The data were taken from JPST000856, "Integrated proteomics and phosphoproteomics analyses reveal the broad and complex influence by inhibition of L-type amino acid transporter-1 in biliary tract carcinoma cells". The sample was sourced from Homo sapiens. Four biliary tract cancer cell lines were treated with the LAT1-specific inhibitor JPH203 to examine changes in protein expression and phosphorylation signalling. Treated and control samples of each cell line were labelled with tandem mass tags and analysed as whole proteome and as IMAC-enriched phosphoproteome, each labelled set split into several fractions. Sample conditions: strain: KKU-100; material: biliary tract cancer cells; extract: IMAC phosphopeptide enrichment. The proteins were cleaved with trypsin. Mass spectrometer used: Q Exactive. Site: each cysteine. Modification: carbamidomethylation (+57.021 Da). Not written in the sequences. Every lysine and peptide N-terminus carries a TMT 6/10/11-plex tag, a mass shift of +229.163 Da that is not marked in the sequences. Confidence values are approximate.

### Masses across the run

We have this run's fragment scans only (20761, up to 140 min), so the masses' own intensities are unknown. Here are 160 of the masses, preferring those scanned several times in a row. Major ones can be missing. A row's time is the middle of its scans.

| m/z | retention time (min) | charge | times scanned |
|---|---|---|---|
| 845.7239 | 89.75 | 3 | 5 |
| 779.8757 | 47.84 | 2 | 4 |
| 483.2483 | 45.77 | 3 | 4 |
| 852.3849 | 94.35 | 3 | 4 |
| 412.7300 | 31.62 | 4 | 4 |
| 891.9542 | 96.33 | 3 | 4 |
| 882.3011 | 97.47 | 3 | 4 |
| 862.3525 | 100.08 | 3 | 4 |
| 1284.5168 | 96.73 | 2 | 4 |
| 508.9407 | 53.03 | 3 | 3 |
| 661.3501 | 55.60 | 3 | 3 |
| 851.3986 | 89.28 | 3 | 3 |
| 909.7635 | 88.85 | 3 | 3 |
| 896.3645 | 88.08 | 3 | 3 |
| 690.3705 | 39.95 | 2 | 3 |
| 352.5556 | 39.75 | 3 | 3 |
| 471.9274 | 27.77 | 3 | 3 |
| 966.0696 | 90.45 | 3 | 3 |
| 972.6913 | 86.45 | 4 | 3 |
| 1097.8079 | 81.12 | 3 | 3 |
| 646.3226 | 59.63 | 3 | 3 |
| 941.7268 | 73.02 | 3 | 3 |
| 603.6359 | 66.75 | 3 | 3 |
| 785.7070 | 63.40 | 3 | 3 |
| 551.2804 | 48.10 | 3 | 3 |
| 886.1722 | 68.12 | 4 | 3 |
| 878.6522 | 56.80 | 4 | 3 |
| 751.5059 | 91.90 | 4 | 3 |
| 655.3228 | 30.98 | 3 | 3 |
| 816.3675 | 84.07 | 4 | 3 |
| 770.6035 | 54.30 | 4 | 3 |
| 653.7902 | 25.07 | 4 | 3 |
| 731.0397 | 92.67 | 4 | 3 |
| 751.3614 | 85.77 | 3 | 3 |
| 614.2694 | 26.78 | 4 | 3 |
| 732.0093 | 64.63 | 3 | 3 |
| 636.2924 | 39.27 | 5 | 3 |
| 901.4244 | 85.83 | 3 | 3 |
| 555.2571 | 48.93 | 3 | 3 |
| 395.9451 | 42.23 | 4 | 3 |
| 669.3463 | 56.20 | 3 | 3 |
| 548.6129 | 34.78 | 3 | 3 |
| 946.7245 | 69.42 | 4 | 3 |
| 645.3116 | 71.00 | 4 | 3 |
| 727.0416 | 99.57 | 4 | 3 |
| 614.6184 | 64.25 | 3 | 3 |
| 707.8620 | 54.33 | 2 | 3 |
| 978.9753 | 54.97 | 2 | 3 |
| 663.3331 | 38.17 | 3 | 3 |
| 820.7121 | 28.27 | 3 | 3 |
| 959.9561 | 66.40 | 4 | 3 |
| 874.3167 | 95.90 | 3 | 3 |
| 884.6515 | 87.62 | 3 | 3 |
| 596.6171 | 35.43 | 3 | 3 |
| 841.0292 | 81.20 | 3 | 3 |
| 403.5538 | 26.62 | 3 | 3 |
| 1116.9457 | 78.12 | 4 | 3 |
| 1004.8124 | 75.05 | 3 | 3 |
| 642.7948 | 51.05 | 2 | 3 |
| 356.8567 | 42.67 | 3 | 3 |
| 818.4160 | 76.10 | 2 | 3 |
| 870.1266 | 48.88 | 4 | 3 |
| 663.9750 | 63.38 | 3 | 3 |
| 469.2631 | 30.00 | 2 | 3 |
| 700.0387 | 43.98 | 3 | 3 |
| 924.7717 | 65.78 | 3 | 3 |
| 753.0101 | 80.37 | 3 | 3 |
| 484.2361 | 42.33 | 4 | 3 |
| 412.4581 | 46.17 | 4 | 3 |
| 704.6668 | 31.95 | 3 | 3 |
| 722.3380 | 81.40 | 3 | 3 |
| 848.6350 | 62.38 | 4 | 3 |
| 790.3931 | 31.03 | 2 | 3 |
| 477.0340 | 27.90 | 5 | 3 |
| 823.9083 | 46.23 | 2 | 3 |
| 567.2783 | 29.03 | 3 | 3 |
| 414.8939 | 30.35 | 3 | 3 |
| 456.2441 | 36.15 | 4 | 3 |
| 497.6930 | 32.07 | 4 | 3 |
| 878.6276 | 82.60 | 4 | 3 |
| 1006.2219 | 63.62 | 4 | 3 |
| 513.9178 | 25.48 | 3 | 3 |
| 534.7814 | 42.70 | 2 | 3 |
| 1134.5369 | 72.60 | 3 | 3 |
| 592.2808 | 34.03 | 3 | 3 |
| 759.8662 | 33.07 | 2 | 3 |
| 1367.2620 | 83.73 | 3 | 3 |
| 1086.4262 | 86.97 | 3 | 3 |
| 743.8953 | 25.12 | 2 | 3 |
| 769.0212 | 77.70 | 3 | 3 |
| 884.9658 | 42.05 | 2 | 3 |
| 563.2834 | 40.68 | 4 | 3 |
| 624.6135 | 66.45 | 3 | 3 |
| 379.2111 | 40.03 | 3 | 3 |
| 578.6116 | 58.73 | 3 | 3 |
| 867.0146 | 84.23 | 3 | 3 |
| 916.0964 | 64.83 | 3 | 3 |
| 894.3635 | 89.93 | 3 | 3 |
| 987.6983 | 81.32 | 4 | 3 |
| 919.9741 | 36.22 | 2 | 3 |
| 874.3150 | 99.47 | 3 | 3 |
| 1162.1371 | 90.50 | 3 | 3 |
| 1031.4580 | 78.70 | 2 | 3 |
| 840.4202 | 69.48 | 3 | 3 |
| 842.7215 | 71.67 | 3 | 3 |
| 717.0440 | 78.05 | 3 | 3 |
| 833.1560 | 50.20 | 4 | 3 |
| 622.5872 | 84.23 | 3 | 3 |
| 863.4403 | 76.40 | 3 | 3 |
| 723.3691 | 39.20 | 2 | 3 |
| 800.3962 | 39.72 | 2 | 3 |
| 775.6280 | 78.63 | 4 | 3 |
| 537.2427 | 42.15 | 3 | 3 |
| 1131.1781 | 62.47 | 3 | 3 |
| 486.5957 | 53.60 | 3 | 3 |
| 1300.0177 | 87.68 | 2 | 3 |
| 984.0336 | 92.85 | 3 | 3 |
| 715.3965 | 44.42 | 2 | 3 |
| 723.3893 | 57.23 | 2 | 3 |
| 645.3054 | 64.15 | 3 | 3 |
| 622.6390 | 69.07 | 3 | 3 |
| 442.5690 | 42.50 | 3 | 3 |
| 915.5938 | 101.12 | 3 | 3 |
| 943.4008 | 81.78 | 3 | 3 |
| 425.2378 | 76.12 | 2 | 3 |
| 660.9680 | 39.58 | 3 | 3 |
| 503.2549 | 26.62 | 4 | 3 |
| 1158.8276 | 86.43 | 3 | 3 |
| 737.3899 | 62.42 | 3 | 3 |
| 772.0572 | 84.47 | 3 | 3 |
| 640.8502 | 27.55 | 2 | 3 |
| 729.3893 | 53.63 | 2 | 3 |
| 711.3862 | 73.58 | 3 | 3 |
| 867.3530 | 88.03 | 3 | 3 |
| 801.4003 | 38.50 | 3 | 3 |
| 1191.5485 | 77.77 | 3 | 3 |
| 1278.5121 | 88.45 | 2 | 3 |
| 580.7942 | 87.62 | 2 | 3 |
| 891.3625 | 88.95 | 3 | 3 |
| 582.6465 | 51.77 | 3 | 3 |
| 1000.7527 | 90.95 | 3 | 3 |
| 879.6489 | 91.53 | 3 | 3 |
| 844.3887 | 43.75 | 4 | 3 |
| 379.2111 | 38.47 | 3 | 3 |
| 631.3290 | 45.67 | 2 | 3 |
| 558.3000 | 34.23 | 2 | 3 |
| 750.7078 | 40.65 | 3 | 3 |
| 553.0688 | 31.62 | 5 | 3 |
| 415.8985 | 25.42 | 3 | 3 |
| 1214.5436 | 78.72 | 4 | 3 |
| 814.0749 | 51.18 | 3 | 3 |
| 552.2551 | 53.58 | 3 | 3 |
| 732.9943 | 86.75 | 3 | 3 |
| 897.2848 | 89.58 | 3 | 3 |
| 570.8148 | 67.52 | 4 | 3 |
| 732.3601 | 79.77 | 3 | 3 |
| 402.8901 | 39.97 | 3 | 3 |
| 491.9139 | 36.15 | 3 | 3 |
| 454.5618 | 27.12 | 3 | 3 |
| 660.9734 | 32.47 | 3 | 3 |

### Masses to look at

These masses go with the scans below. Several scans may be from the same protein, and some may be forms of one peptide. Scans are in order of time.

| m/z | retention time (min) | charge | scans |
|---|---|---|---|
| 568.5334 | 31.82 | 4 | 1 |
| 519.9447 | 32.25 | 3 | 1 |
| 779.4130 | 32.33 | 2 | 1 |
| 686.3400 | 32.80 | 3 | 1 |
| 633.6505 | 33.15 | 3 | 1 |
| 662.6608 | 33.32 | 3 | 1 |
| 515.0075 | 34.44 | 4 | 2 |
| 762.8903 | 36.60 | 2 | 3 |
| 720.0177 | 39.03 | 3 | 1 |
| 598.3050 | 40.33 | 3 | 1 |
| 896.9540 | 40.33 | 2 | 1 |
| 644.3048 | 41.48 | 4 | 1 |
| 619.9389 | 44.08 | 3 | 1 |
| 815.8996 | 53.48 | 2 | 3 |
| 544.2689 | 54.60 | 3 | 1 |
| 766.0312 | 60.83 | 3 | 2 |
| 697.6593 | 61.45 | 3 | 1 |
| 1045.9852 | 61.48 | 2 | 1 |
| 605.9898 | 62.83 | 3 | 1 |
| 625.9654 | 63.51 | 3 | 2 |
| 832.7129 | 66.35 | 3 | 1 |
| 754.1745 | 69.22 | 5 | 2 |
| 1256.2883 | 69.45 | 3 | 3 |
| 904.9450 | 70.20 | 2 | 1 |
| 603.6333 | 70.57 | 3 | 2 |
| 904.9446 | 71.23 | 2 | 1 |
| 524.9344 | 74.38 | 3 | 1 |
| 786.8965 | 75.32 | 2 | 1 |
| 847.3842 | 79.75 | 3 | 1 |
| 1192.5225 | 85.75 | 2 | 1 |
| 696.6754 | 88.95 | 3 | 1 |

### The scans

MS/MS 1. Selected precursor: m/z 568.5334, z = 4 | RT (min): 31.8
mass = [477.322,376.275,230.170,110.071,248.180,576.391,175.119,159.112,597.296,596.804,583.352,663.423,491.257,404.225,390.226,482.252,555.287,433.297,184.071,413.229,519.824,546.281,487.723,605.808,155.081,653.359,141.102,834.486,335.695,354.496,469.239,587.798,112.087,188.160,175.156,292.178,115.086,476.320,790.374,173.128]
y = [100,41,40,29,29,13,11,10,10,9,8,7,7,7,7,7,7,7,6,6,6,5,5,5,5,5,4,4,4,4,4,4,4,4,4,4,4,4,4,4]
What it could be:
#1 GRAS(ph)SHSSQTQGGGSVTK selected as M+1 (90%)
#2 GRASS(ph)HSSQTQGGGSVTK selected as M+1 (5%)
Source protein: Prelamin-A/C (LMNA, P02545)
Assigned peaks for the leading candidate: y2 at 477.322, y1 at 376.275, whole tag at 230.170, imm(H) at 110.071, y3 at 576.391, b4-H3PO4 at 583.352, y4 at 663.423, b8-H3PO4^2 at 491.257, b6-H3PO4^2 at 404.225, b9-H3PO4^2 at 555.287, b7-H2O^2 at 487.723, b10-H3PO4^2 at 605.808, y7 at 834.486, b5-H3PO4^2 at 335.695, imm(R-NH3) at 112.087, b4-H3PO4^2 at 292.178

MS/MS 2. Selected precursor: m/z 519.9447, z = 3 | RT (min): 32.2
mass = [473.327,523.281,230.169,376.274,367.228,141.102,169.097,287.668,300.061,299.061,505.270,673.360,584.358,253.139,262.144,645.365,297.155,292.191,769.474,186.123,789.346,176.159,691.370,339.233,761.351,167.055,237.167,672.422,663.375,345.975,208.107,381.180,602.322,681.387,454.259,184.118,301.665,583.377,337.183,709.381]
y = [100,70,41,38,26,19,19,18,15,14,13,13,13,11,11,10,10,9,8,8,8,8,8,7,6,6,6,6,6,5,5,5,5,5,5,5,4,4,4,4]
What it could be:
#1 HSS(ph)PAPAQPK (98%)
Source protein: Ubiquitin carboxyl-terminal hydrolase 31 (USP31, Q70CQ4)
Assigned peaks: y2 at 473.327, b3-H3PO4 at 523.281, whole tag at 230.169, y1 at 376.274, b1 at 367.228, internal PA-CO at 141.102, internal PA at 169.097, y3-NH3 at 584.358, b3-H3PO4^2 at 262.144, internal PAQ at 297.155, y5 at 769.474, b5 at 789.346, b5-H3PO4 at 691.370, a1 at 339.233, a5 at 761.351, y2^2 at 237.167, y4 at 672.422, b2 at 454.259, b1^2 at 184.118, y3-H2O at 583.377, internal PAPA at 337.183

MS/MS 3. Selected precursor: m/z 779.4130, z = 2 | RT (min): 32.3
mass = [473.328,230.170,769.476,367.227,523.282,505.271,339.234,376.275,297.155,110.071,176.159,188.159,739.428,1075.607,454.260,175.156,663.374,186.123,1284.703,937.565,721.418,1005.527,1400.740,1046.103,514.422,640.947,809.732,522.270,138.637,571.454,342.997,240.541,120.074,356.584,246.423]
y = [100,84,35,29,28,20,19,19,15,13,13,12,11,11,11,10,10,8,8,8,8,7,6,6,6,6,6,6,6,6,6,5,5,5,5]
Same neutral mass as scan 2, at another charge and at about the same time. Shared peaks include that scan's b1, b2, y1, y2 and y5.
What it could be:
#1 HSS(ph)PAPAQPK (98%)
Source protein: Ubiquitin carboxyl-terminal hydrolase 31 (USP31, Q70CQ4)
Assigned peaks: y2 at 473.328, whole tag at 230.170, y5 at 769.476, b1 at 367.227, b3-H3PO4 at 523.282, a1 at 339.234, y1 at 376.275, internal PAQ at 297.155, imm(H) at 110.071, b2 at 454.260, y7 at 937.565

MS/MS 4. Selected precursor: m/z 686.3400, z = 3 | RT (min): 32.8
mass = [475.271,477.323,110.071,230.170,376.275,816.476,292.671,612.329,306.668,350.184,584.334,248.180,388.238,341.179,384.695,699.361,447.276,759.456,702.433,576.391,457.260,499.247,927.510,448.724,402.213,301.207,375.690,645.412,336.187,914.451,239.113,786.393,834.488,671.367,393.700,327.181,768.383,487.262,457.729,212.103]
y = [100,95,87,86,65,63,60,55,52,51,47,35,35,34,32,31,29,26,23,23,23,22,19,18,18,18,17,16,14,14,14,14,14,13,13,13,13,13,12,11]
What it could be:
#1 ASSHSSQTQGGGS(ph)VTK (70%)
#2 ASSHSSQT(ph)QGGGSVTK (25%)
Source protein: Prelamin-A/C (LMNA, P02545)
Assigned peaks for the leading candidate: b3 at 475.271, y2 at 477.323, imm(H) at 110.071, whole tag at 230.170, y1 at 376.275, y7-H3PO4 at 816.476, b4 at 612.329, b4^2 at 306.668, b5^2 at 350.184, a4 at 584.334, b2 at 388.238, b5-H2O^2 at 341.179, b6-H2O^2 at 384.695, b5 at 699.361, a3 at 447.276, y6-H3PO4 at 759.456, y5-H3PO4 at 702.433, y3 at 576.391, b3-H2O at 457.260, b8-H2O^2 at 499.247, b7-H2O^2 at 448.724, b1 at 301.207, y4-H3PO4 at 645.412, b7 at 914.451, b6 at 786.393, a5 at 671.367, b6^2 at 393.700, b6-H2O at 768.383, b7^2 at 457.729

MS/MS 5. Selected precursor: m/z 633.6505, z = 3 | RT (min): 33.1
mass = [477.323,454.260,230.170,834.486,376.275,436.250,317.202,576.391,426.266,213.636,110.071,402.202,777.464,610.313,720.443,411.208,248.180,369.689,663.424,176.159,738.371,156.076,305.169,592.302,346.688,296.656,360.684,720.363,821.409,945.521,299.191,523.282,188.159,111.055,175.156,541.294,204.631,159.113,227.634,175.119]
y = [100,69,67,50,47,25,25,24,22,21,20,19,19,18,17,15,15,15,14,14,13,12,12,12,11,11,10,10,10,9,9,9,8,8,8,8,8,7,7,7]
What it could be:
#1 SHSS(ph)QTQGGGSVTK (95%)
Source protein: Prelamin-A/C (LMNA, P02545)
Assigned peaks: y2 at 477.323, b2 at 454.260, whole tag at 230.170, y7 at 834.486, y1 at 376.275, b2-H2O at 436.250, b1 at 317.202, y3 at 576.391, a2 at 426.266, imm(H) at 110.071, y6 at 777.464, b4-H3PO4 at 610.313, y5 at 720.443, b5-H3PO4^2 at 369.689, y4 at 663.424, b5-H3PO4 at 738.371, y8-NH3 at 945.521, b3-H2O at 523.282, b3 at 541.294, b2^2 at 227.634

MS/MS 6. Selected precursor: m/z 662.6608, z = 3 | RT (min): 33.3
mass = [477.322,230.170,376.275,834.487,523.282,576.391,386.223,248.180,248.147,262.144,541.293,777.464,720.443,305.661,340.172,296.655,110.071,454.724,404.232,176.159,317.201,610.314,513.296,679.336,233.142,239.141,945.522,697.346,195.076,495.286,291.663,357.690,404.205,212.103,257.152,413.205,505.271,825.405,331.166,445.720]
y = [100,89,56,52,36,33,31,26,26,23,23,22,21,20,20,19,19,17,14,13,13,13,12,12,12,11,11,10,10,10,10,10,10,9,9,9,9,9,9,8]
Compared with scan 5, the neutral mass is about 87.03 Da heavier. Recurring here: that scan's b1, y1, y2, y3, y5, y6 and y7. Shifted by that mass: scan 5's b2 to 541.293 (b3 here).
What it could be:
#1 SSHS(ph)SQTQGGGSVTK (90%)
Source protein: Prelamin-A/C (LMNA, P02545)
Assigned peaks: y2 at 477.322, whole tag at 230.170, y1 at 376.275, y7 at 834.487, b3-H2O at 523.282, y3 at 576.391, b2-H2O at 386.223, b3-H2O^2 at 262.144, b3 at 541.293, y6 at 777.464, y5 at 720.443, b4-H3PO4^2 at 305.661, imm(H) at 110.071, b2 at 404.232, b1 at 317.201, b4-H3PO4 at 610.314, a3 at 513.296, y8-NH3 at 945.522, b5-H3PO4 at 697.346, b6-H3PO4^2 at 413.205, b6-H3PO4 at 825.405

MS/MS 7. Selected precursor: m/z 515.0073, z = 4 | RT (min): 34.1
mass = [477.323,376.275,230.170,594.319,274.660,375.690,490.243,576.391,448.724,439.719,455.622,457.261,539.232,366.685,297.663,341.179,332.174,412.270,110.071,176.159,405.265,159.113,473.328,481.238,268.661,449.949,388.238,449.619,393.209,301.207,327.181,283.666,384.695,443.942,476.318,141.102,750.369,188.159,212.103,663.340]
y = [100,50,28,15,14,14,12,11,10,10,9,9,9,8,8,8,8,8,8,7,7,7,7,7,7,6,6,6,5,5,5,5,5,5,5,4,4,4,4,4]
Compared with scan 6, this peptide measures about 71.04 Da heavier. Recurring here: scan 6's y1, y2 and y3. Moved by the same mass: scan 6's b1 to 388.238 (b2 here).
What it could be:
#1 ASS(ph)HSSQTQGGGSVTK (90%)
#2 AS(ph)SHSSQTQGGGSVTK (5%)
Source protein: Prelamin-A/C (LMNA, P02545)
Assigned peaks for the leading candidate: y2 at 477.323, y1 at 376.275, whole tag at 230.170, b4-H3PO4 at 594.319, y3 at 576.391, b7-H3PO4^2 at 448.724, b3-H3PO4 at 457.261, b8-H2O^2 at 539.232, b4-H3PO4^2 at 297.663, b5-H3PO4^2 at 341.179, imm(H) at 110.071, b2 at 388.238, b1 at 301.207, b6-H3PO4^2 at 384.695

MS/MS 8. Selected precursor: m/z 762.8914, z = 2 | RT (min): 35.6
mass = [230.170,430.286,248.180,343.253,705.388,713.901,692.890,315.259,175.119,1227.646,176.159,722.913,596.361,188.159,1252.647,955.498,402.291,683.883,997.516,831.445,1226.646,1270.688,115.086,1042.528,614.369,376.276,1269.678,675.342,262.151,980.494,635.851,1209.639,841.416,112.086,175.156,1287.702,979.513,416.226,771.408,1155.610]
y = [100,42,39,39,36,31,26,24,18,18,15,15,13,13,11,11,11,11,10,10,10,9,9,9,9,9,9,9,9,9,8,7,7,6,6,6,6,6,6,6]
What it could be:
#1 LSPS(ph)PTSQRSR (60%)
#2 LSPSPTS(ph)QRSR (20%)
#3 LSPSPT(ph)SQRSR (15%)
Source protein: Prelamin-A/C (LMNA, P02545)
Assigned peaks for the leading candidate: whole tag at 230.170, b2 at 430.286, b1 at 343.253, precursor-H3PO4^2 at 713.901, a1 at 315.259, y1 at 175.119, b4-H3PO4 at 596.361, a2 at 402.291, y9-H3PO4 at 997.516, y7 at 831.445, y2 at 262.151, imm(R-NH3) at 112.086, y7^2 at 416.226

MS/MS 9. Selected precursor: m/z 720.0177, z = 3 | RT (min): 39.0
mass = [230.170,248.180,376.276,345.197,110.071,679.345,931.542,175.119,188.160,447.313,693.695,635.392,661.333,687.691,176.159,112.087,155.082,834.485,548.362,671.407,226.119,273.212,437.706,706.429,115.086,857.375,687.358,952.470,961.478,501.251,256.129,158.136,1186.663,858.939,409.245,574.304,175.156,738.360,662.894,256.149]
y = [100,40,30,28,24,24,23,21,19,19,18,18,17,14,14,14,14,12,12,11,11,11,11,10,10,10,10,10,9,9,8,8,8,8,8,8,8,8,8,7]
What it could be:
#1 DSS(ph)CGRPGTPGAASTAK (55%)
#2 DS(ph)SCGRPGTPGAASTAK (40%)
Source protein: Potassium/sodium hyperpolarization-activated cyclic nucleotide-gated channel 2 (HCN2, Q9UL51)
Assigned peaks for the leading candidate: whole tag at 230.170, y1 at 376.276, b1 at 345.197, y8 at 931.542, y2 at 447.313, y4 at 635.392, precursor-H3PO4^3+i at 687.691, imm(R-NH3) at 112.087, y7 at 834.485, y3 at 548.362, internal PGA at 226.119, b6-H3PO4^2 at 437.706, y5 at 706.429, precursor-H3PO4^3 at 687.358, b3-H3PO4 at 501.251, internal PGT at 256.129, y11 at 1186.663

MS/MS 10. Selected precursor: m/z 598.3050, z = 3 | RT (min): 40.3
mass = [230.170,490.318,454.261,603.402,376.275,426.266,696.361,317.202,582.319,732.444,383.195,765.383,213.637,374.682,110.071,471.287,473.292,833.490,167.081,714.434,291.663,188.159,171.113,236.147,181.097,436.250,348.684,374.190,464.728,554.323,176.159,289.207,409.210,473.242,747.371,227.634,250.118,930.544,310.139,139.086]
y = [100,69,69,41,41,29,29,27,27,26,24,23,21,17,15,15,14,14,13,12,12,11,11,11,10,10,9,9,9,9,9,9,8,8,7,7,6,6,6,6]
What it could be:
#1 SHQNS(ph)PTELNK (99%)
Source protein: Retinoblastoma-like protein 2 (RBL2, Q08999)
Assigned peaks: whole tag at 230.170, y2 at 490.318, b2 at 454.261, y3 at 603.402, y1 at 376.275, a2 at 426.266, b4 at 696.361, b1 at 317.202, b3 at 582.319, y4 at 732.444, b5-H3PO4^2 at 383.195, b5-H3PO4 at 765.383, imm(H) at 110.071, y2-NH3 at 473.292, y5 at 833.490, y4-H2O at 714.434, b3^2 at 291.663, b2-H2O at 436.250, b4^2 at 348.684, a3 at 554.323, a1 at 289.207, b2^2 at 227.634, y6 at 930.544

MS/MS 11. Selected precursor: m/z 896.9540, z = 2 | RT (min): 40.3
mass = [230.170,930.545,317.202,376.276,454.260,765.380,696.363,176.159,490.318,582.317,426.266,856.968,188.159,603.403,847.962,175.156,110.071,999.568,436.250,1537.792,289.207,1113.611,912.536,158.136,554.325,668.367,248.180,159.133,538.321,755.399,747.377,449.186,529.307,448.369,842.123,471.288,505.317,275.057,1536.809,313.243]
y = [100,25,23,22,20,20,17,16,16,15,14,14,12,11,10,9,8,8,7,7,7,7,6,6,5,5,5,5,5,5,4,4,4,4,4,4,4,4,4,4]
Same neutral mass as scan 10, in a different charge state and at about the same time. Recurring here: scan 10's b1, b2, b3, b4, y1, y2, y3 and y6.
What it could be:
#1 SHQNS(ph)PTELNK (98%)
Source protein: Retinoblastoma-like protein 2 (RBL2, Q08999)
Assigned peaks: whole tag at 230.170, y6 at 930.545, b1 at 317.202, y1 at 376.276, b2 at 454.260, b5-H3PO4 at 765.380, b4 at 696.363, y2 at 490.318, b3 at 582.317, a2 at 426.266, y3 at 603.403, precursor-H3PO4^2 at 847.962, imm(H) at 110.071, y7-H3PO4 at 999.568, b2-H2O at 436.250, a1 at 289.207, y8-H3PO4 at 1113.611, y6-H2O at 912.536, a3 at 554.325, a4 at 668.367

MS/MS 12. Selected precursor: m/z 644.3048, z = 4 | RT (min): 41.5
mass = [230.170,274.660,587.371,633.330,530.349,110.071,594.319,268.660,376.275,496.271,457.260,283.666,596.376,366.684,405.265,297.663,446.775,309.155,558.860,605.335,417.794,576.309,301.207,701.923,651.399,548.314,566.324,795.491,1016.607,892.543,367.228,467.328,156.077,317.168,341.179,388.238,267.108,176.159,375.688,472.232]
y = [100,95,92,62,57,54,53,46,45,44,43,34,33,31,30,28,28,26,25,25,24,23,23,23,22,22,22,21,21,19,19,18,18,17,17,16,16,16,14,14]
Relative to scan 7, this peptide measures about 517.19 Da heavier. The peaks in common include scan 7's b1, b2 and y1.
What it could be:
#1 ASS(ph)HSS(ph)QTQGGGS(ph)VTKK (70%)
#2 ASS(ph)HS(ph)SQTQGGGS(ph)VTKK (10%)
#3 ASS(ph)HSSQT(ph)QGGGS(ph)VTKK (5%)
Source protein: Prelamin-A/C (LMNA, P02545)
Assigned peaks for the leading candidate: whole tag at 230.170, y8-H3PO4^2 at 587.371, y6-H3PO4^2 at 530.349, imm(H) at 110.071, b4-H3PO4 at 594.319, y1 at 376.275, b3-H3PO4 at 457.260, b4-H3PO4^2 at 297.663, y7-H3PO4^2 at 558.860, y3^2 at 417.794, b1 at 301.207, y10-H3PO4^2 at 701.923, y9-H3PO4^2 at 651.399, y4^2 at 467.328, b5-H3PO4^2 at 341.179, b2 at 388.238

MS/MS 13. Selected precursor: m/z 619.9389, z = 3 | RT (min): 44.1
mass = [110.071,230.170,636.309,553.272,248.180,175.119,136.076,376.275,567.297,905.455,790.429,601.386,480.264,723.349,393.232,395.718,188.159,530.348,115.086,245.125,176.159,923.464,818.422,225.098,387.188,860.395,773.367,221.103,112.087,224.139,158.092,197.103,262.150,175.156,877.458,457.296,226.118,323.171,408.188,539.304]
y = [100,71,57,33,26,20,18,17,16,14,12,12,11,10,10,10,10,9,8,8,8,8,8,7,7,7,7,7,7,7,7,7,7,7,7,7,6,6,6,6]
What it could be:
#1 YSSSSLS(ph)HM(ox)GAYSR (55%)
#2 YSSS(ph)SLSHM(ox)GAYSR (20%)
#3 YSSSS(ph)LSHM(ox)GAYSR (20%)
Source protein: Pleckstrin homology-like domain family B member 2 (PHLDB2, Q86SQ0)
Assigned peaks for the leading candidate: imm(H) at 110.071, whole tag at 230.170, y6-CH4SO at 636.309, y5 at 553.272, y1 at 175.119, imm(Y) at 136.076, b3 at 567.297, b2 at 480.264, b5-H2O at 723.349, b1 at 393.232, y2-NH3 at 245.125, b7-H3PO4 at 923.464, y7-CH4SO at 773.367, imm(R-NH3) at 112.087, y1-NH3 at 158.092, y2 at 262.150, y3-NH3 at 408.188, a3 at 539.304

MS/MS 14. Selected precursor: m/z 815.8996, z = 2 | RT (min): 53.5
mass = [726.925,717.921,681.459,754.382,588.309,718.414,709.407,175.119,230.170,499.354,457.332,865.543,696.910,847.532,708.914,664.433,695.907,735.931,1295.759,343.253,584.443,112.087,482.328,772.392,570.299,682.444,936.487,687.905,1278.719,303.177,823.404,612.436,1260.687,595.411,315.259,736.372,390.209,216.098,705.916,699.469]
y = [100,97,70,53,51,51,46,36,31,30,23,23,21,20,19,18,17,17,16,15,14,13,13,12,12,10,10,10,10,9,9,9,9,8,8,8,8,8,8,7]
What it could be:
#1 LRLS(ph)PS(ph)PTSQR (70%)
#2 LRLSPS(ph)PT(ph)SQR (15%)
#3 LRLS(ph)PSPT(ph)SQR (10%)
Source protein: Prelamin-A/C (LMNA, P02545)
Assigned peaks for the leading candidate: b4-H3PO4 at 681.459, y7-H3PO4 at 754.382, y5 at 588.309, y1 at 175.119, whole tag at 230.170, b2 at 499.354, b1 at 343.253, a3 at 584.443, imm(R-NH3) at 112.087, b2-NH3 at 482.328, y5-H2O at 570.299, y2 at 303.177, b3 at 612.436, b3-NH3 at 595.411, a1 at 315.259, y3 at 390.209

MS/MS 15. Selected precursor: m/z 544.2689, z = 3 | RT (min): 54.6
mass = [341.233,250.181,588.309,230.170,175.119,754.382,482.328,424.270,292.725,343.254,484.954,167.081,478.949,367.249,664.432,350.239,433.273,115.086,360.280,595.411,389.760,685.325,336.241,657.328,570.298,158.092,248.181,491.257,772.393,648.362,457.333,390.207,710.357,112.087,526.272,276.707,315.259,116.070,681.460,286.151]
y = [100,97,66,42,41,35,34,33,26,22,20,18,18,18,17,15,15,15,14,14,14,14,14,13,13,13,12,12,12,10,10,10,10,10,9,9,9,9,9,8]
What it could be:
#1 LRLS(ph)PS(ph)PTSQR (99%)
Source protein: Prelamin-A/C (LMNA, P02545)
Assigned peaks: b4-H3PO4^2 at 341.233, b2^2 at 250.181, y5 at 588.309, whole tag at 230.170, y1 at 175.119, y7-H3PO4 at 754.382, b2-NH3 at 482.328, b1 at 343.254, b3-NH3 at 595.411, b5-H3PO4^2 at 389.760, y6-H3PO4 at 657.328, y5-H2O at 570.298, y1-NH3 at 158.092, y4 at 491.257, y3 at 390.207, imm(R-NH3) at 112.087, a1 at 315.259, b4-H3PO4 at 681.460, y2-NH3 at 286.151

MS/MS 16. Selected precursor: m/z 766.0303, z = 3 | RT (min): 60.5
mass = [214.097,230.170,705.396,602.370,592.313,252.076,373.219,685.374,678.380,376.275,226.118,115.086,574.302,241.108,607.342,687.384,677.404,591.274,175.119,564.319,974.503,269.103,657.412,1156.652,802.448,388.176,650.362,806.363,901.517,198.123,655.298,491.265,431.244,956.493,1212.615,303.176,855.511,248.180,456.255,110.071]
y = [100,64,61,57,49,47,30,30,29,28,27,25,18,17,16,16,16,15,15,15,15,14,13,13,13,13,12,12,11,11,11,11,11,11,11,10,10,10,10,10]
What it could be:
#1 SSSTLPVPQPS(ph)SAPPT(ph)PTR (55%)
#2 SSSTLPVPQPSS(ph)APPT(ph)PTR (40%)
Source protein: Retinoblastoma-like protein 2 (RBL2, Q08999)
Assigned peaks for the leading candidate: whole tag at 230.170, b5 at 705.396, b4 at 592.313, y3 at 373.219, b4-H2O at 574.302, b5-H2O at 687.384, a5 at 677.404, y1 at 175.119, a4 at 564.319, b6 at 802.448, y6-H3PO4 at 650.362, b7 at 901.517, b3 at 491.265, y4-H3PO4 at 456.255

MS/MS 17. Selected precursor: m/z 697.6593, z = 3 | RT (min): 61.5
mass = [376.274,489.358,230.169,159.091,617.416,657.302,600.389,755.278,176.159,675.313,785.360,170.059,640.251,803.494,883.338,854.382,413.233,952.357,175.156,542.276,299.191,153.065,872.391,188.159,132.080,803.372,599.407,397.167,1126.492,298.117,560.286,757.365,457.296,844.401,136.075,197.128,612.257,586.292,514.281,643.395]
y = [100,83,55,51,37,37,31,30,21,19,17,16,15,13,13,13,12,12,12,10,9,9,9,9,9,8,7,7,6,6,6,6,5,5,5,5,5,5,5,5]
What it could be:
#1 S(ph)NEDQSM(ox)GNWQIK (99%)
Source protein: Prelamin-A/C (LMNA, P02545)
Assigned peaks: y1 at 376.274, y2 at 489.358, whole tag at 230.169, imm(W) at 159.091, y3 at 617.416, b4-H3PO4 at 657.302, y3-NH3 at 600.389, b4 at 755.278, b5-H3PO4 at 785.360, b3 at 640.251, y4 at 803.494, b5 at 883.338, b2-H3PO4 at 413.233, b6-H2O at 952.357, b3-H3PO4 at 542.276, b6-H3PO4 at 872.391, y3-H2O at 599.407, b1 at 397.167, a3 at 612.257

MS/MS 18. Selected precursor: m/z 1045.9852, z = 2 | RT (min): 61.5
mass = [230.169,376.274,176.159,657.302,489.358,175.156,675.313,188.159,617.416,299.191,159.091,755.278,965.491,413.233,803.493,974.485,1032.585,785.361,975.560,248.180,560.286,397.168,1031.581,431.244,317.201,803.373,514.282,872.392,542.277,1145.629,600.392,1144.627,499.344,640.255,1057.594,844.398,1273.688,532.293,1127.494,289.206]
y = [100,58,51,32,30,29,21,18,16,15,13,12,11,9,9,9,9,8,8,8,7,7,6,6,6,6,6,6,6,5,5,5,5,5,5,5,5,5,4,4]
The same neutral mass as scan 17, at another charge and at about the same time. Shared peaks include that scan's b1, b3, b4, y1, y2, y3 and y4.
What it could be:
#1 S(ph)NEDQSM(ox)GNWQIK (75%)
#2 SNEDQS(ph)M(ox)GNWQIK (25%)
Source protein: Prelamin-A/C (LMNA, P02545)
Assigned peaks for the leading candidate: whole tag at 230.169, y1 at 376.274, b4-H3PO4 at 657.302, y2 at 489.358, y3 at 617.416, imm(W) at 159.091, b4 at 755.278, b2-H3PO4 at 413.233, y4 at 803.493, b5-H3PO4 at 785.361, b1 at 397.168, b6-H3PO4 at 872.392, b3-H3PO4 at 542.277, y8-CH4SO+i at 1145.629, y3-NH3 at 600.392, y8-CH4SO at 1144.627, b3 at 640.255, y7-CH4SO at 1057.594

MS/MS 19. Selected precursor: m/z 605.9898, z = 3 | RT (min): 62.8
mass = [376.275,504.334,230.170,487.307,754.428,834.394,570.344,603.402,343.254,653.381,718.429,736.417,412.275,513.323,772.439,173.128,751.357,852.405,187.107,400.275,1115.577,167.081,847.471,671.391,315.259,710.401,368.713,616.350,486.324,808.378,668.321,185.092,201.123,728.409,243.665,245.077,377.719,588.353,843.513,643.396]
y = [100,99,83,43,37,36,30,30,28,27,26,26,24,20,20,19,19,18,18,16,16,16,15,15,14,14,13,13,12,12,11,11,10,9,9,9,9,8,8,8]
What it could be:
#1 LS(ph)TGTTVEDVQK (85%)
#2 LST(ph)GTTVEDVQK (10%)
Source protein: Pleckstrin homology-like domain family B member 2 (PHLDB2, Q86SQ0)
Assigned peaks for the leading candidate: y1 at 376.275, y2 at 504.334, whole tag at 230.170, y2-NH3 at 487.307, b4-H3PO4 at 570.344, y3 at 603.402, b1 at 343.254, y4 at 718.429, b2-H3PO4 at 412.275, b3-H3PO4 at 513.323, b6-H3PO4 at 772.439, internal TV-CO at 173.128, b5-H2O at 751.357, b6-H2O at 852.405, b9-H3PO4 at 1115.577, y5 at 847.471, b5-H3PO4 at 671.391, a1 at 315.259, y2-H2O at 486.324, b4 at 668.321, internal TV at 201.123, internal ED at 245.077

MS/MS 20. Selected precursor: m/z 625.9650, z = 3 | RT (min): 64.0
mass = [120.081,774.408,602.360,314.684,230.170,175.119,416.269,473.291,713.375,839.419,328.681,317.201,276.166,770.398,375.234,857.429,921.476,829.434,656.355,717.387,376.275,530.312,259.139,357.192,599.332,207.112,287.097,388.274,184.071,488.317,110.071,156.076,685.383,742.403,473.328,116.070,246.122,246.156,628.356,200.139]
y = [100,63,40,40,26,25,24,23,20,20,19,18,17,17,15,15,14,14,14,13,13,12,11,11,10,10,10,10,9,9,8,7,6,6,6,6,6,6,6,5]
What it could be:
#1 SVGGS(ph)GGGSFGDNLVTR (99%)
Source protein: Prelamin-A/C (LMNA, P02545)
Assigned peaks: imm(F) at 120.081, y7 at 774.408, y5 at 602.360, whole tag at 230.170, y1 at 175.119, b2 at 416.269, b3 at 473.291, b7-H3PO4 at 713.375, b1 at 317.201, y2 at 276.166, b8-H3PO4 at 770.398, y3 at 375.234, b9-H3PO4 at 857.429, y8 at 921.476, b6-H3PO4 at 656.355, y6 at 717.387, b4 at 530.312, y2-NH3 at 259.139, b5-H3PO4 at 599.332, internal GDN at 287.097, a2 at 388.274, y4 at 488.317

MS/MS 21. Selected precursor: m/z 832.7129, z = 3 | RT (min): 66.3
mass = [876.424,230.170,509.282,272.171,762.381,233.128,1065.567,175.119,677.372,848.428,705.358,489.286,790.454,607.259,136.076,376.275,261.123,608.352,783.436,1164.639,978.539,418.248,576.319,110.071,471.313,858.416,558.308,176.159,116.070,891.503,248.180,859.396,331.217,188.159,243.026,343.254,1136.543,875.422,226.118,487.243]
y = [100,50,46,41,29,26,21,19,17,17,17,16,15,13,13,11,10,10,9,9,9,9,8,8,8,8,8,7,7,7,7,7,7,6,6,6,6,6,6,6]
What it could be:
#1 TSASEGNPYVSSTLS(ph)VPAS(ph)PR (30%)
#2 TSASEGNPYVS(ph)STLSVPAS(ph)PR (25%)
#3 TSASEGNPYVSS(ph)TLSVPAS(ph)PR (25%)
#4 TSASEGNPYVSST(ph)LSVPAS(ph)PR (15%)
Source protein: Pleckstrin homology-like domain family B member 2 (PHLDB2, Q86SQ0)
Assigned peaks for the leading candidate: b7 at 876.424, whole tag at 230.170, y5-H3PO4 at 509.282, y2 at 272.171, b6 at 762.381, internal PY-CO at 233.128, y1 at 175.119, a7 at 848.428, b5 at 705.358, b3 at 489.286, y5 at 607.259, imm(Y) at 136.076, internal PY at 261.123, y6-H3PO4 at 608.352, b2 at 418.248, b4 at 576.319, b7-H2O at 858.416, b4-H2O at 558.308, b7-NH3 at 859.396, b1 at 331.217, b9 at 1136.543

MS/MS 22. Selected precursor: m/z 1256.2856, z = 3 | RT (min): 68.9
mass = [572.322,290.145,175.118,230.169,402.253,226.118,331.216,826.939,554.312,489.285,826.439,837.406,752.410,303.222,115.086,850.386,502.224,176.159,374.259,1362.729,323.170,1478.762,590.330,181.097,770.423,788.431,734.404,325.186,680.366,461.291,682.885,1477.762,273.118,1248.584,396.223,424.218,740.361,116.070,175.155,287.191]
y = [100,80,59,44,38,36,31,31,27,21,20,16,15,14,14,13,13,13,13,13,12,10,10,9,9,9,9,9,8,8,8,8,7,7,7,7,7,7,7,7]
What it could be:
#1 TASTPTPPQT(ph)GGGLEPQAN(deam)GETPQVAVIVRPDDR (70%)
#2 TASTPT(ph)PPQTGGGLEPQANGETPQVAVIVRPDDR selected as M+1 (5%)
#3 TASTPTPPQT(ph)GGGLEPQANGETPQVAVIVRPDDR selected as M+1 (5%)
Source protein: Eukaryotic translation initiation factor 4 gamma 1 (EIF4G1, Q04637), if the peptide is right
Assigned peaks for the leading candidate: b4-H2O at 572.322, y2 at 290.145, y1 at 175.118, whole tag at 230.169, b2 at 402.253, internal PQ at 226.118, b1 at 331.216, y15^2+i at 826.939, b3 at 489.285, y15^2 at 826.439, a1 at 303.222, y4 at 502.224, a2 at 374.259, internal PPQ at 323.170, b4 at 590.330, b6-H2O at 770.423, b6 at 788.431, internal PQV at 325.186, a3 at 461.291, y12^2 at 682.885, y2-NH3 at 273.118, internal PQVA at 396.223, internal TPPQ at 424.218, y6-NH3 at 740.361

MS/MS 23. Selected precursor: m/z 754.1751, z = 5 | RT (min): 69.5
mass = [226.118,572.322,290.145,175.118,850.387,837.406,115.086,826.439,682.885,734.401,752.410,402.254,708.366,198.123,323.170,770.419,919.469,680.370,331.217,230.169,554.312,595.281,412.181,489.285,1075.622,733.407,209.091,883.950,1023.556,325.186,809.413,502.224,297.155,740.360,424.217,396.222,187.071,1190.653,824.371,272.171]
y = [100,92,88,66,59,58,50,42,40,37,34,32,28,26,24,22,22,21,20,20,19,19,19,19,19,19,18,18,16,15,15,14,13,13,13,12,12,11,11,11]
What it could be:
#1 TAST(ph)PTPPQTGGGLEPQAN(deam)GETPQVAVIVRPDDR (90%)
Source protein: Eukaryotic translation initiation factor 4 gamma 1 (EIF4G1, Q04637)
Assigned peaks: internal PQ at 226.118, b4-H3PO4 at 572.322, y2 at 290.145, y1 at 175.118, b6-H2O at 850.387, y15^2 at 826.439, y12^2 at 682.885, b2 at 402.254, internal PQ-CO at 198.123, internal PPQ at 323.170, b6-H3PO4 at 770.419, y17^2 at 919.469, b1 at 331.217, whole tag at 230.169, internal PQAN(deam) at 412.181, b3 at 489.285, y13^2 at 733.407, y16^2 at 883.950, y9-NH3 at 1023.556, internal PQV at 325.186, y4 at 502.224, internal PQA at 297.155, y6-NH3 at 740.360, internal TPPQ at 424.217, internal PQVA at 396.222, internal AN(deam) at 187.071

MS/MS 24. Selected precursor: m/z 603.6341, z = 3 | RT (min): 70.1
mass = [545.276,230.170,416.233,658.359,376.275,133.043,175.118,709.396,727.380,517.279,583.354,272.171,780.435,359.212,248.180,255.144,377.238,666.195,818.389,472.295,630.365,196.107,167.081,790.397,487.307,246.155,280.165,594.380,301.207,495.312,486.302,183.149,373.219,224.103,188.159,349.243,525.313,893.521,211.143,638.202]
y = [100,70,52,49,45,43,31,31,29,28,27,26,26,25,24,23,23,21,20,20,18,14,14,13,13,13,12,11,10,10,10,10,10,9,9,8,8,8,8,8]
What it could be:
#1 ADEICIAGS(ph)PLTPR (99%)
Source protein: Retinoblastoma-like protein 2 (RBL2, Q08999)
Assigned peaks: b3 at 545.276, whole tag at 230.170, b2 at 416.233, b4 at 658.359, imm(C(cam)) at 133.043, y1 at 175.118, y7-H3PO4 at 709.396, a3 at 517.279, y5 at 583.354, y2 at 272.171, y8-H3PO4 at 780.435, y2-NH3 at 255.144, b5 at 818.389, a4 at 630.365, a5 at 790.397, b1 at 301.207, y4 at 486.302, internal PL-CO at 183.149, y3 at 373.219, y9-H3PO4 at 893.521, internal PL at 211.143

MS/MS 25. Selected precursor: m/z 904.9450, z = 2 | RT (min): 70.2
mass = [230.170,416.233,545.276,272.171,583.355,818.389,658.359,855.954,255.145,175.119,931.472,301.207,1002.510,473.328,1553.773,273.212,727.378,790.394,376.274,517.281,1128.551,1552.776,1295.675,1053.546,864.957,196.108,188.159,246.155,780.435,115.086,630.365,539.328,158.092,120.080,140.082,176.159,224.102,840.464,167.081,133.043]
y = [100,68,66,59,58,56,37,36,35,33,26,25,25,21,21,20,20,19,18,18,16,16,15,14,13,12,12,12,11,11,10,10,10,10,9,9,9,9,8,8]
Same neutral mass as scan 24, in a different charge state and at about the same time. Shared peaks include that scan's b1, b2, b3, b4, b5, y1, y2 and y5.
What it could be:
#1 ADEICIAGS(ph)PLTPR (98%)
Source protein: Retinoblastoma-like protein 2 (RBL2, Q08999)
Assigned peaks: whole tag at 230.170, b2 at 416.233, b3 at 545.276, y2 at 272.171, y5 at 583.355, b5 at 818.389, b4 at 658.359, precursor-H3PO4^2 at 855.954, y2-NH3 at 255.145, y1 at 175.119, b6 at 931.472, b1 at 301.207, b7 at 1002.510, a1 at 273.212, a5 at 790.394, a3 at 517.281, b9-H3PO4 at 1128.551, y12-H3PO4 at 1295.675, y10-H3PO4 at 1053.546, y8-H3PO4 at 780.435, a4 at 630.365, y1-NH3 at 158.092, imm(C(cam)) at 133.043

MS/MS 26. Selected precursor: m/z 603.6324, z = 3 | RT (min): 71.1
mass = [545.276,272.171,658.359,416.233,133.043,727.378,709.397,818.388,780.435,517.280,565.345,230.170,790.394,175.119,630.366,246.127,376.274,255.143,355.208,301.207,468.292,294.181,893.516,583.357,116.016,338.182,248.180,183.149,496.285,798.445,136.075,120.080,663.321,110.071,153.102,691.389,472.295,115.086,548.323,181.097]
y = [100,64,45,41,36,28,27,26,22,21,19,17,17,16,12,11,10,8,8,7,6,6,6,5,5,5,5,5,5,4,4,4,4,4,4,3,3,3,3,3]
Same neutral mass as scan 25, at another charge. A modification may sit on another residue here, which would move the fragments between the two sites. Recurring here: scan 25's b1, b2, b3, b4, b5, y1 and y2.
What it could be:
#1 ADEICIAGSPLT(ph)PR (99%)
Source protein: Retinoblastoma-like protein 2 (RBL2, Q08999)
Assigned peaks: b3 at 545.276, y2 at 272.171, b4 at 658.359, b2 at 416.233, imm(C(cam)) at 133.043, y7-H3PO4 at 709.397, b5 at 818.388, y8-H3PO4 at 780.435, a3 at 517.280, y5-H3PO4 at 565.345, whole tag at 230.170, a5 at 790.394, y1 at 175.119, a4 at 630.366, y2-NH3 at 255.143, y3-H3PO4 at 355.208, b1 at 301.207, y4-H3PO4 at 468.292, y9-H3PO4 at 893.516, y5 at 663.321

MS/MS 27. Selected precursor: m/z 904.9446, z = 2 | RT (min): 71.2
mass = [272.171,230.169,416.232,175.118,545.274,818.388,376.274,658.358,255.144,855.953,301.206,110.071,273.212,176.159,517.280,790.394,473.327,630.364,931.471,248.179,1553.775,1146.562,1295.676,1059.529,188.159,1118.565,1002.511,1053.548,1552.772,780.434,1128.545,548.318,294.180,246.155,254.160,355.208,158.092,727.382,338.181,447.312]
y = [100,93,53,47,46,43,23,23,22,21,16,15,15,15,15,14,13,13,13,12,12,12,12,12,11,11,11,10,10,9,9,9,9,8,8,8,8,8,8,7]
Same neutral mass as scan 26, in a different charge state and at about the same time. Shared peaks include that scan's b1, b2, b3, b4, b5, y1 and y2.
What it could be:
#1 ADEICIAGSPLT(ph)PR (99%)
Source protein: Retinoblastoma-like protein 2 (RBL2, Q08999)
Assigned peaks: y2 at 272.171, whole tag at 230.169, b2 at 416.232, y1 at 175.118, b3 at 545.274, b5 at 818.388, b4 at 658.358, y2-NH3 at 255.144, precursor-H3PO4^2 at 855.953, b1 at 301.206, a1 at 273.212, a3 at 517.280, a5 at 790.394, a4 at 630.364, b6 at 931.471, b9 at 1146.562, y12-H3PO4 at 1295.676, b8 at 1059.529, a9 at 1118.565, b7 at 1002.511, y10-H3PO4 at 1053.548, y8-H3PO4 at 780.434, b9-H2O at 1128.545, y2-H2O at 254.160, y3-H3PO4 at 355.208, y1-NH3 at 158.092

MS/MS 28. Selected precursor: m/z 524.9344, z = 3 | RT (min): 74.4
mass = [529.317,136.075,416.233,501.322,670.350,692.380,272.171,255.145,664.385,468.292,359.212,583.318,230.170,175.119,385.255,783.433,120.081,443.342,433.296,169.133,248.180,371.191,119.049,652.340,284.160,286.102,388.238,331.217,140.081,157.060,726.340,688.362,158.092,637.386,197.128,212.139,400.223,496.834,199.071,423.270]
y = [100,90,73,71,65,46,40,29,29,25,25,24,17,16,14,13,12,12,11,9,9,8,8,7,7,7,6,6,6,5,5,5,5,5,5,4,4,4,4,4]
What it could be:
#1 EGLYLSDT(ph)LPR (98%)
Source protein: Pleckstrin homology-like domain family B member 2 (PHLDB2, Q86SQ0)
Assigned peaks: b3 at 529.317, imm(Y) at 136.075, b2 at 416.233, a3 at 501.322, y6-H3PO4 at 670.350, b4 at 692.380, y2 at 272.171, y2-NH3 at 255.145, a4 at 664.385, y4-H3PO4 at 468.292, b1 at 359.212, y5-H3PO4 at 583.318, whole tag at 230.170, y1 at 175.119, y3 at 385.255, y7-H3PO4 at 783.433, a2 at 388.238, a1 at 331.217, y1-NH3 at 158.092

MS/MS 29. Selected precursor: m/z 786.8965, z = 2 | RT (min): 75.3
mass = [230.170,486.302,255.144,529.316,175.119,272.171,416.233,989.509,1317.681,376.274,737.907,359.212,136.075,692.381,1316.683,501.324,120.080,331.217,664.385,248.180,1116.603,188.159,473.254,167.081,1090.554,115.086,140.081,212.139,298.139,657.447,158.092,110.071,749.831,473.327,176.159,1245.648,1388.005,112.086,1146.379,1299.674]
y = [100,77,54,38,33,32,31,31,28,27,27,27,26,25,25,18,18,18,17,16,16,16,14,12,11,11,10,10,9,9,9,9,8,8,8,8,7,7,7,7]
The same neutral mass as scan 28, at another charge. A modification may sit on another residue here, which would move the fragments between the two sites. Recurring here: scan 28's b1, b2, b3, b4, y1 and y2.
What it could be:
#1 EGLYLS(ph)DTLPR (99%)
Source protein: Pleckstrin homology-like domain family B member 2 (PHLDB2, Q86SQ0)
Assigned peaks: whole tag at 230.170, y4 at 486.302, y2-NH3 at 255.144, b3 at 529.316, y1 at 175.119, y2 at 272.171, b2 at 416.233, b7-H3PO4 at 989.509, precursor-H3PO4^2 at 737.907, b1 at 359.212, imm(Y) at 136.075, b4 at 692.381, a3 at 501.324, a1 at 331.217, a4 at 664.385, y10-H3PO4 at 1116.603, b8-H3PO4 at 1090.554, y1-NH3 at 158.092, imm(R-NH3) at 112.086

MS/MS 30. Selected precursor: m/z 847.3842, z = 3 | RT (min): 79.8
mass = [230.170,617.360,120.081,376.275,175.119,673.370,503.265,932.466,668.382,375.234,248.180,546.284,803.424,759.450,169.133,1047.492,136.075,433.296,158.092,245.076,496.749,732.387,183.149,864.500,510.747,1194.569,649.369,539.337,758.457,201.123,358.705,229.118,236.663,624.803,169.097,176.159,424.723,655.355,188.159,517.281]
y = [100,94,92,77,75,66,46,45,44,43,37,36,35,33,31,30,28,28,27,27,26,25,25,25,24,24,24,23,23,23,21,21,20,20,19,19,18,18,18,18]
What it could be:
#1 RNFS(ph)CGSVEFDEADLESLR (90%)
#2 RNFSCGS(ph)VEFDEADLESLR (5%)
Source protein: Pleckstrin homology-like domain family B member 2 (PHLDB2, Q86SQ0)
Assigned peaks for the leading candidate: whole tag at 230.170, y5 at 617.360, imm(F) at 120.081, y1 at 175.119, y8 at 932.466, y3 at 375.234, y7 at 803.424, y9 at 1047.492, y1-NH3 at 158.092, y6 at 732.387, b7-H3PO4^2 at 510.747, y10 at 1194.569, b4-H3PO4^2 at 358.705, b9-H3PO4^2 at 624.803

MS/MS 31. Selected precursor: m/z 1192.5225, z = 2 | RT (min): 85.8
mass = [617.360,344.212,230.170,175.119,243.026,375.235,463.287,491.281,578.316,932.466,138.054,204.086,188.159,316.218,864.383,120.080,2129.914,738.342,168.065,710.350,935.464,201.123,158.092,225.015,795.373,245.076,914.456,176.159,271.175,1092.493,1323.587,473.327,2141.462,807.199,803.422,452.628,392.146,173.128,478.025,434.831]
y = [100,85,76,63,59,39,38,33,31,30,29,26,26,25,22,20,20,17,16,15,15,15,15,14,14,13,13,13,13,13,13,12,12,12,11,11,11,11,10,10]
Against scan 30, this peptide measures about 156.10 Da lighter. Shared peaks include that scan's y1, y3, y5, y7 and y8.
What it could be:
#1 NFSCGS(ph)VEFDEADLESLR (99%)
Source protein: Pleckstrin homology-like domain family B member 2 (PHLDB2, Q86SQ0)
Assigned peaks: y5 at 617.360, b1 at 344.212, whole tag at 230.170, y1 at 175.119, y3 at 375.235, a2 at 463.287, b2 at 491.281, b3 at 578.316, y8 at 932.466, a1 at 316.218, b6-H3PO4 at 864.383, imm(F) at 120.080, b4 at 738.342, a4 at 710.350, internal SL at 201.123, y1-NH3 at 158.092, internal DE at 245.076, y8-H2O at 914.456, y2-NH3 at 271.175, b8-H3PO4 at 1092.493, y7 at 803.422, internal EFD at 392.146, internal SL-CO at 173.128

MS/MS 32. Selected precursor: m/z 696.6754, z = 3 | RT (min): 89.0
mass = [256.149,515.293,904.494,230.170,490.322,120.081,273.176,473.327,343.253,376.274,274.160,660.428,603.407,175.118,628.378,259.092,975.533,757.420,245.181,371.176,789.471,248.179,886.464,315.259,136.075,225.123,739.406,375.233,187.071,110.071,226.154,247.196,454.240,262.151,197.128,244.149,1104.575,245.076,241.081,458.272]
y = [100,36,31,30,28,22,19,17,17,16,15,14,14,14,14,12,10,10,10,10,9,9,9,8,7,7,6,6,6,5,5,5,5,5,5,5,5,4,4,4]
What it could be:
#1 IFLGEDAEEEIGT(ph)LSR (98%)
Source protein: Retinoblastoma-like protein 2 (RBL2, Q08999)
Assigned peaks: y5-H3PO4 at 515.293, b6 at 904.494, whole tag at 230.170, b2 at 490.322, imm(F) at 120.081, b1 at 343.253, b4 at 660.428, b3 at 603.407, y1 at 175.118, y6-H3PO4 at 628.378, internal EE at 259.092, b7 at 975.533, y7-H3PO4 at 757.420, b5 at 789.471, y8-H3PO4 at 886.464, a1 at 315.259, y3 at 375.233, internal GE at 187.071, y2 at 262.151, b8 at 1104.575, internal ED at 245.076, internal EE-H2O at 241.081, y4-H3PO4 at 458.272

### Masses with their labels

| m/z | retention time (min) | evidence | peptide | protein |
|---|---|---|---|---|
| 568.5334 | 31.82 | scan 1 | GRAS(ph)SHSSQTQGGGSVTK selected as M+1 (site uncertain) | LMNA |
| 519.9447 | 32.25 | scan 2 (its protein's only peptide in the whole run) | HSS(ph)PAPAQPK | USP31 (rests on one peptide) |
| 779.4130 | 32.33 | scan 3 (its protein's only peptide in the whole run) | HSS(ph)PAPAQPK | USP31 (rests on one peptide) |
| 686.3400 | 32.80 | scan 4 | ASSHSSQTQGGGS(ph)VTK (site uncertain) | LMNA |
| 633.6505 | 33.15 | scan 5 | SHSS(ph)QTQGGGSVTK | LMNA |
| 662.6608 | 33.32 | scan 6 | SSHS(ph)SQTQGGGSVTK | LMNA |
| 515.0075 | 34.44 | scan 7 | ASS(ph)HSSQTQGGGSVTK (site uncertain) | LMNA |
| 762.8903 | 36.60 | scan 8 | LSPS(ph)PTSQRSR (site uncertain) | LMNA |
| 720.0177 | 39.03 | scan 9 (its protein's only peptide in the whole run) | DSS(ph)CGRPGTPGAASTAK (site uncertain) | HCN2 (rests on one peptide) |
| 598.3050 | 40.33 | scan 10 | SHQNS(ph)PTELNK | RBL2 |
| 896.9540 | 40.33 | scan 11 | SHQNS(ph)PTELNK | RBL2 |
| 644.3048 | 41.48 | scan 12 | ASS(ph)HSS(ph)QTQGGGS(ph)VTKK (site uncertain) | LMNA |
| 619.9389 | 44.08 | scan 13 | YSSSSLS(ph)HM(ox)GAYSR (site uncertain) | PHLDB2 |
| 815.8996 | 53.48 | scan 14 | LRLS(ph)PS(ph)PTSQR (site uncertain) | LMNA |
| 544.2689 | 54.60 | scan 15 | LRLS(ph)PS(ph)PTSQR | LMNA |
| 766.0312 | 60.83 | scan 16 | SSSTLPVPQPS(ph)SAPPT(ph)PTR (site uncertain) | RBL2 |
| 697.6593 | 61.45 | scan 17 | S(ph)NEDQSM(ox)GNWQIK | LMNA |
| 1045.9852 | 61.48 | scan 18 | S(ph)NEDQSM(ox)GNWQIK (site uncertain) | LMNA |
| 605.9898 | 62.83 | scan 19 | LS(ph)TGTTVEDVQK (site uncertain) | PHLDB2 |
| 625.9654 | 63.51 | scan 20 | SVGGS(ph)GGGSFGDNLVTR | LMNA |
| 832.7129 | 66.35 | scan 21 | TSASEGNPYVSSTLS(ph)VPAS(ph)PR (site uncertain) | PHLDB2 |
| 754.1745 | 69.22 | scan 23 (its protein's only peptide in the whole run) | TAST(ph)PTPPQTGGGLEPQAN(deam)GETPQVAVIVRPDDR | EIF4G1 (rests on one peptide) |
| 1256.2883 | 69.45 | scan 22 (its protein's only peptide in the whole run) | TASTPTPPQT(ph)GGGLEPQAN(deam)GETPQVAVIVRPDDR (uncertain) | EIF4G1, if the peptide is right (rests on one peptide) |
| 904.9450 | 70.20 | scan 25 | ADEICIAGS(ph)PLTPR | RBL2 |
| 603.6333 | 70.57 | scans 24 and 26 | ADEICIAGS(ph)PLTPR | RBL2 |
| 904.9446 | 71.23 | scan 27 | ADEICIAGSPLT(ph)PR | RBL2 |
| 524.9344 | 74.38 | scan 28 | EGLYLSDT(ph)LPR | PHLDB2 |
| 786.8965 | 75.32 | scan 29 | EGLYLS(ph)DTLPR | PHLDB2 |
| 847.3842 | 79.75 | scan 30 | RNFS(ph)CGSVEFDEADLESLR (site uncertain) | PHLDB2 |
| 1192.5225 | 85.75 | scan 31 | NFSCGS(ph)VEFDEADLESLR | PHLDB2 |
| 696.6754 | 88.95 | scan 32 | IFLGEDAEEEIGT(ph)LSR | RBL2 |

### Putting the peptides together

- Scans 1, 4, 5, 6, 7, 8, 12, 14, 15, 17, 18 and 20: 9 peptides of Prelamin-A/C (LMNA, P02545). These scans cover residues 387-418, 458-470 and 628-644 of its 664 residues.
- Scans 10, 11, 16, 24, 25, 26, 27 and 32: 4 peptides of Retinoblastoma-like protein 2 (RBL2, Q08999). These scans cover residues 352-367, 631-644, 948-958 and 971-989 of its 1139 residues.
- Scans 13, 19, 21, 28, 29, 30 and 31: 6 peptides of Pleckstrin homology-like domain family B member 2 (PHLDB2, Q86SQ0). These scans cover residues 241-254, 316-336, 381-399, 467-478 and 891-901 of its 1253 residues.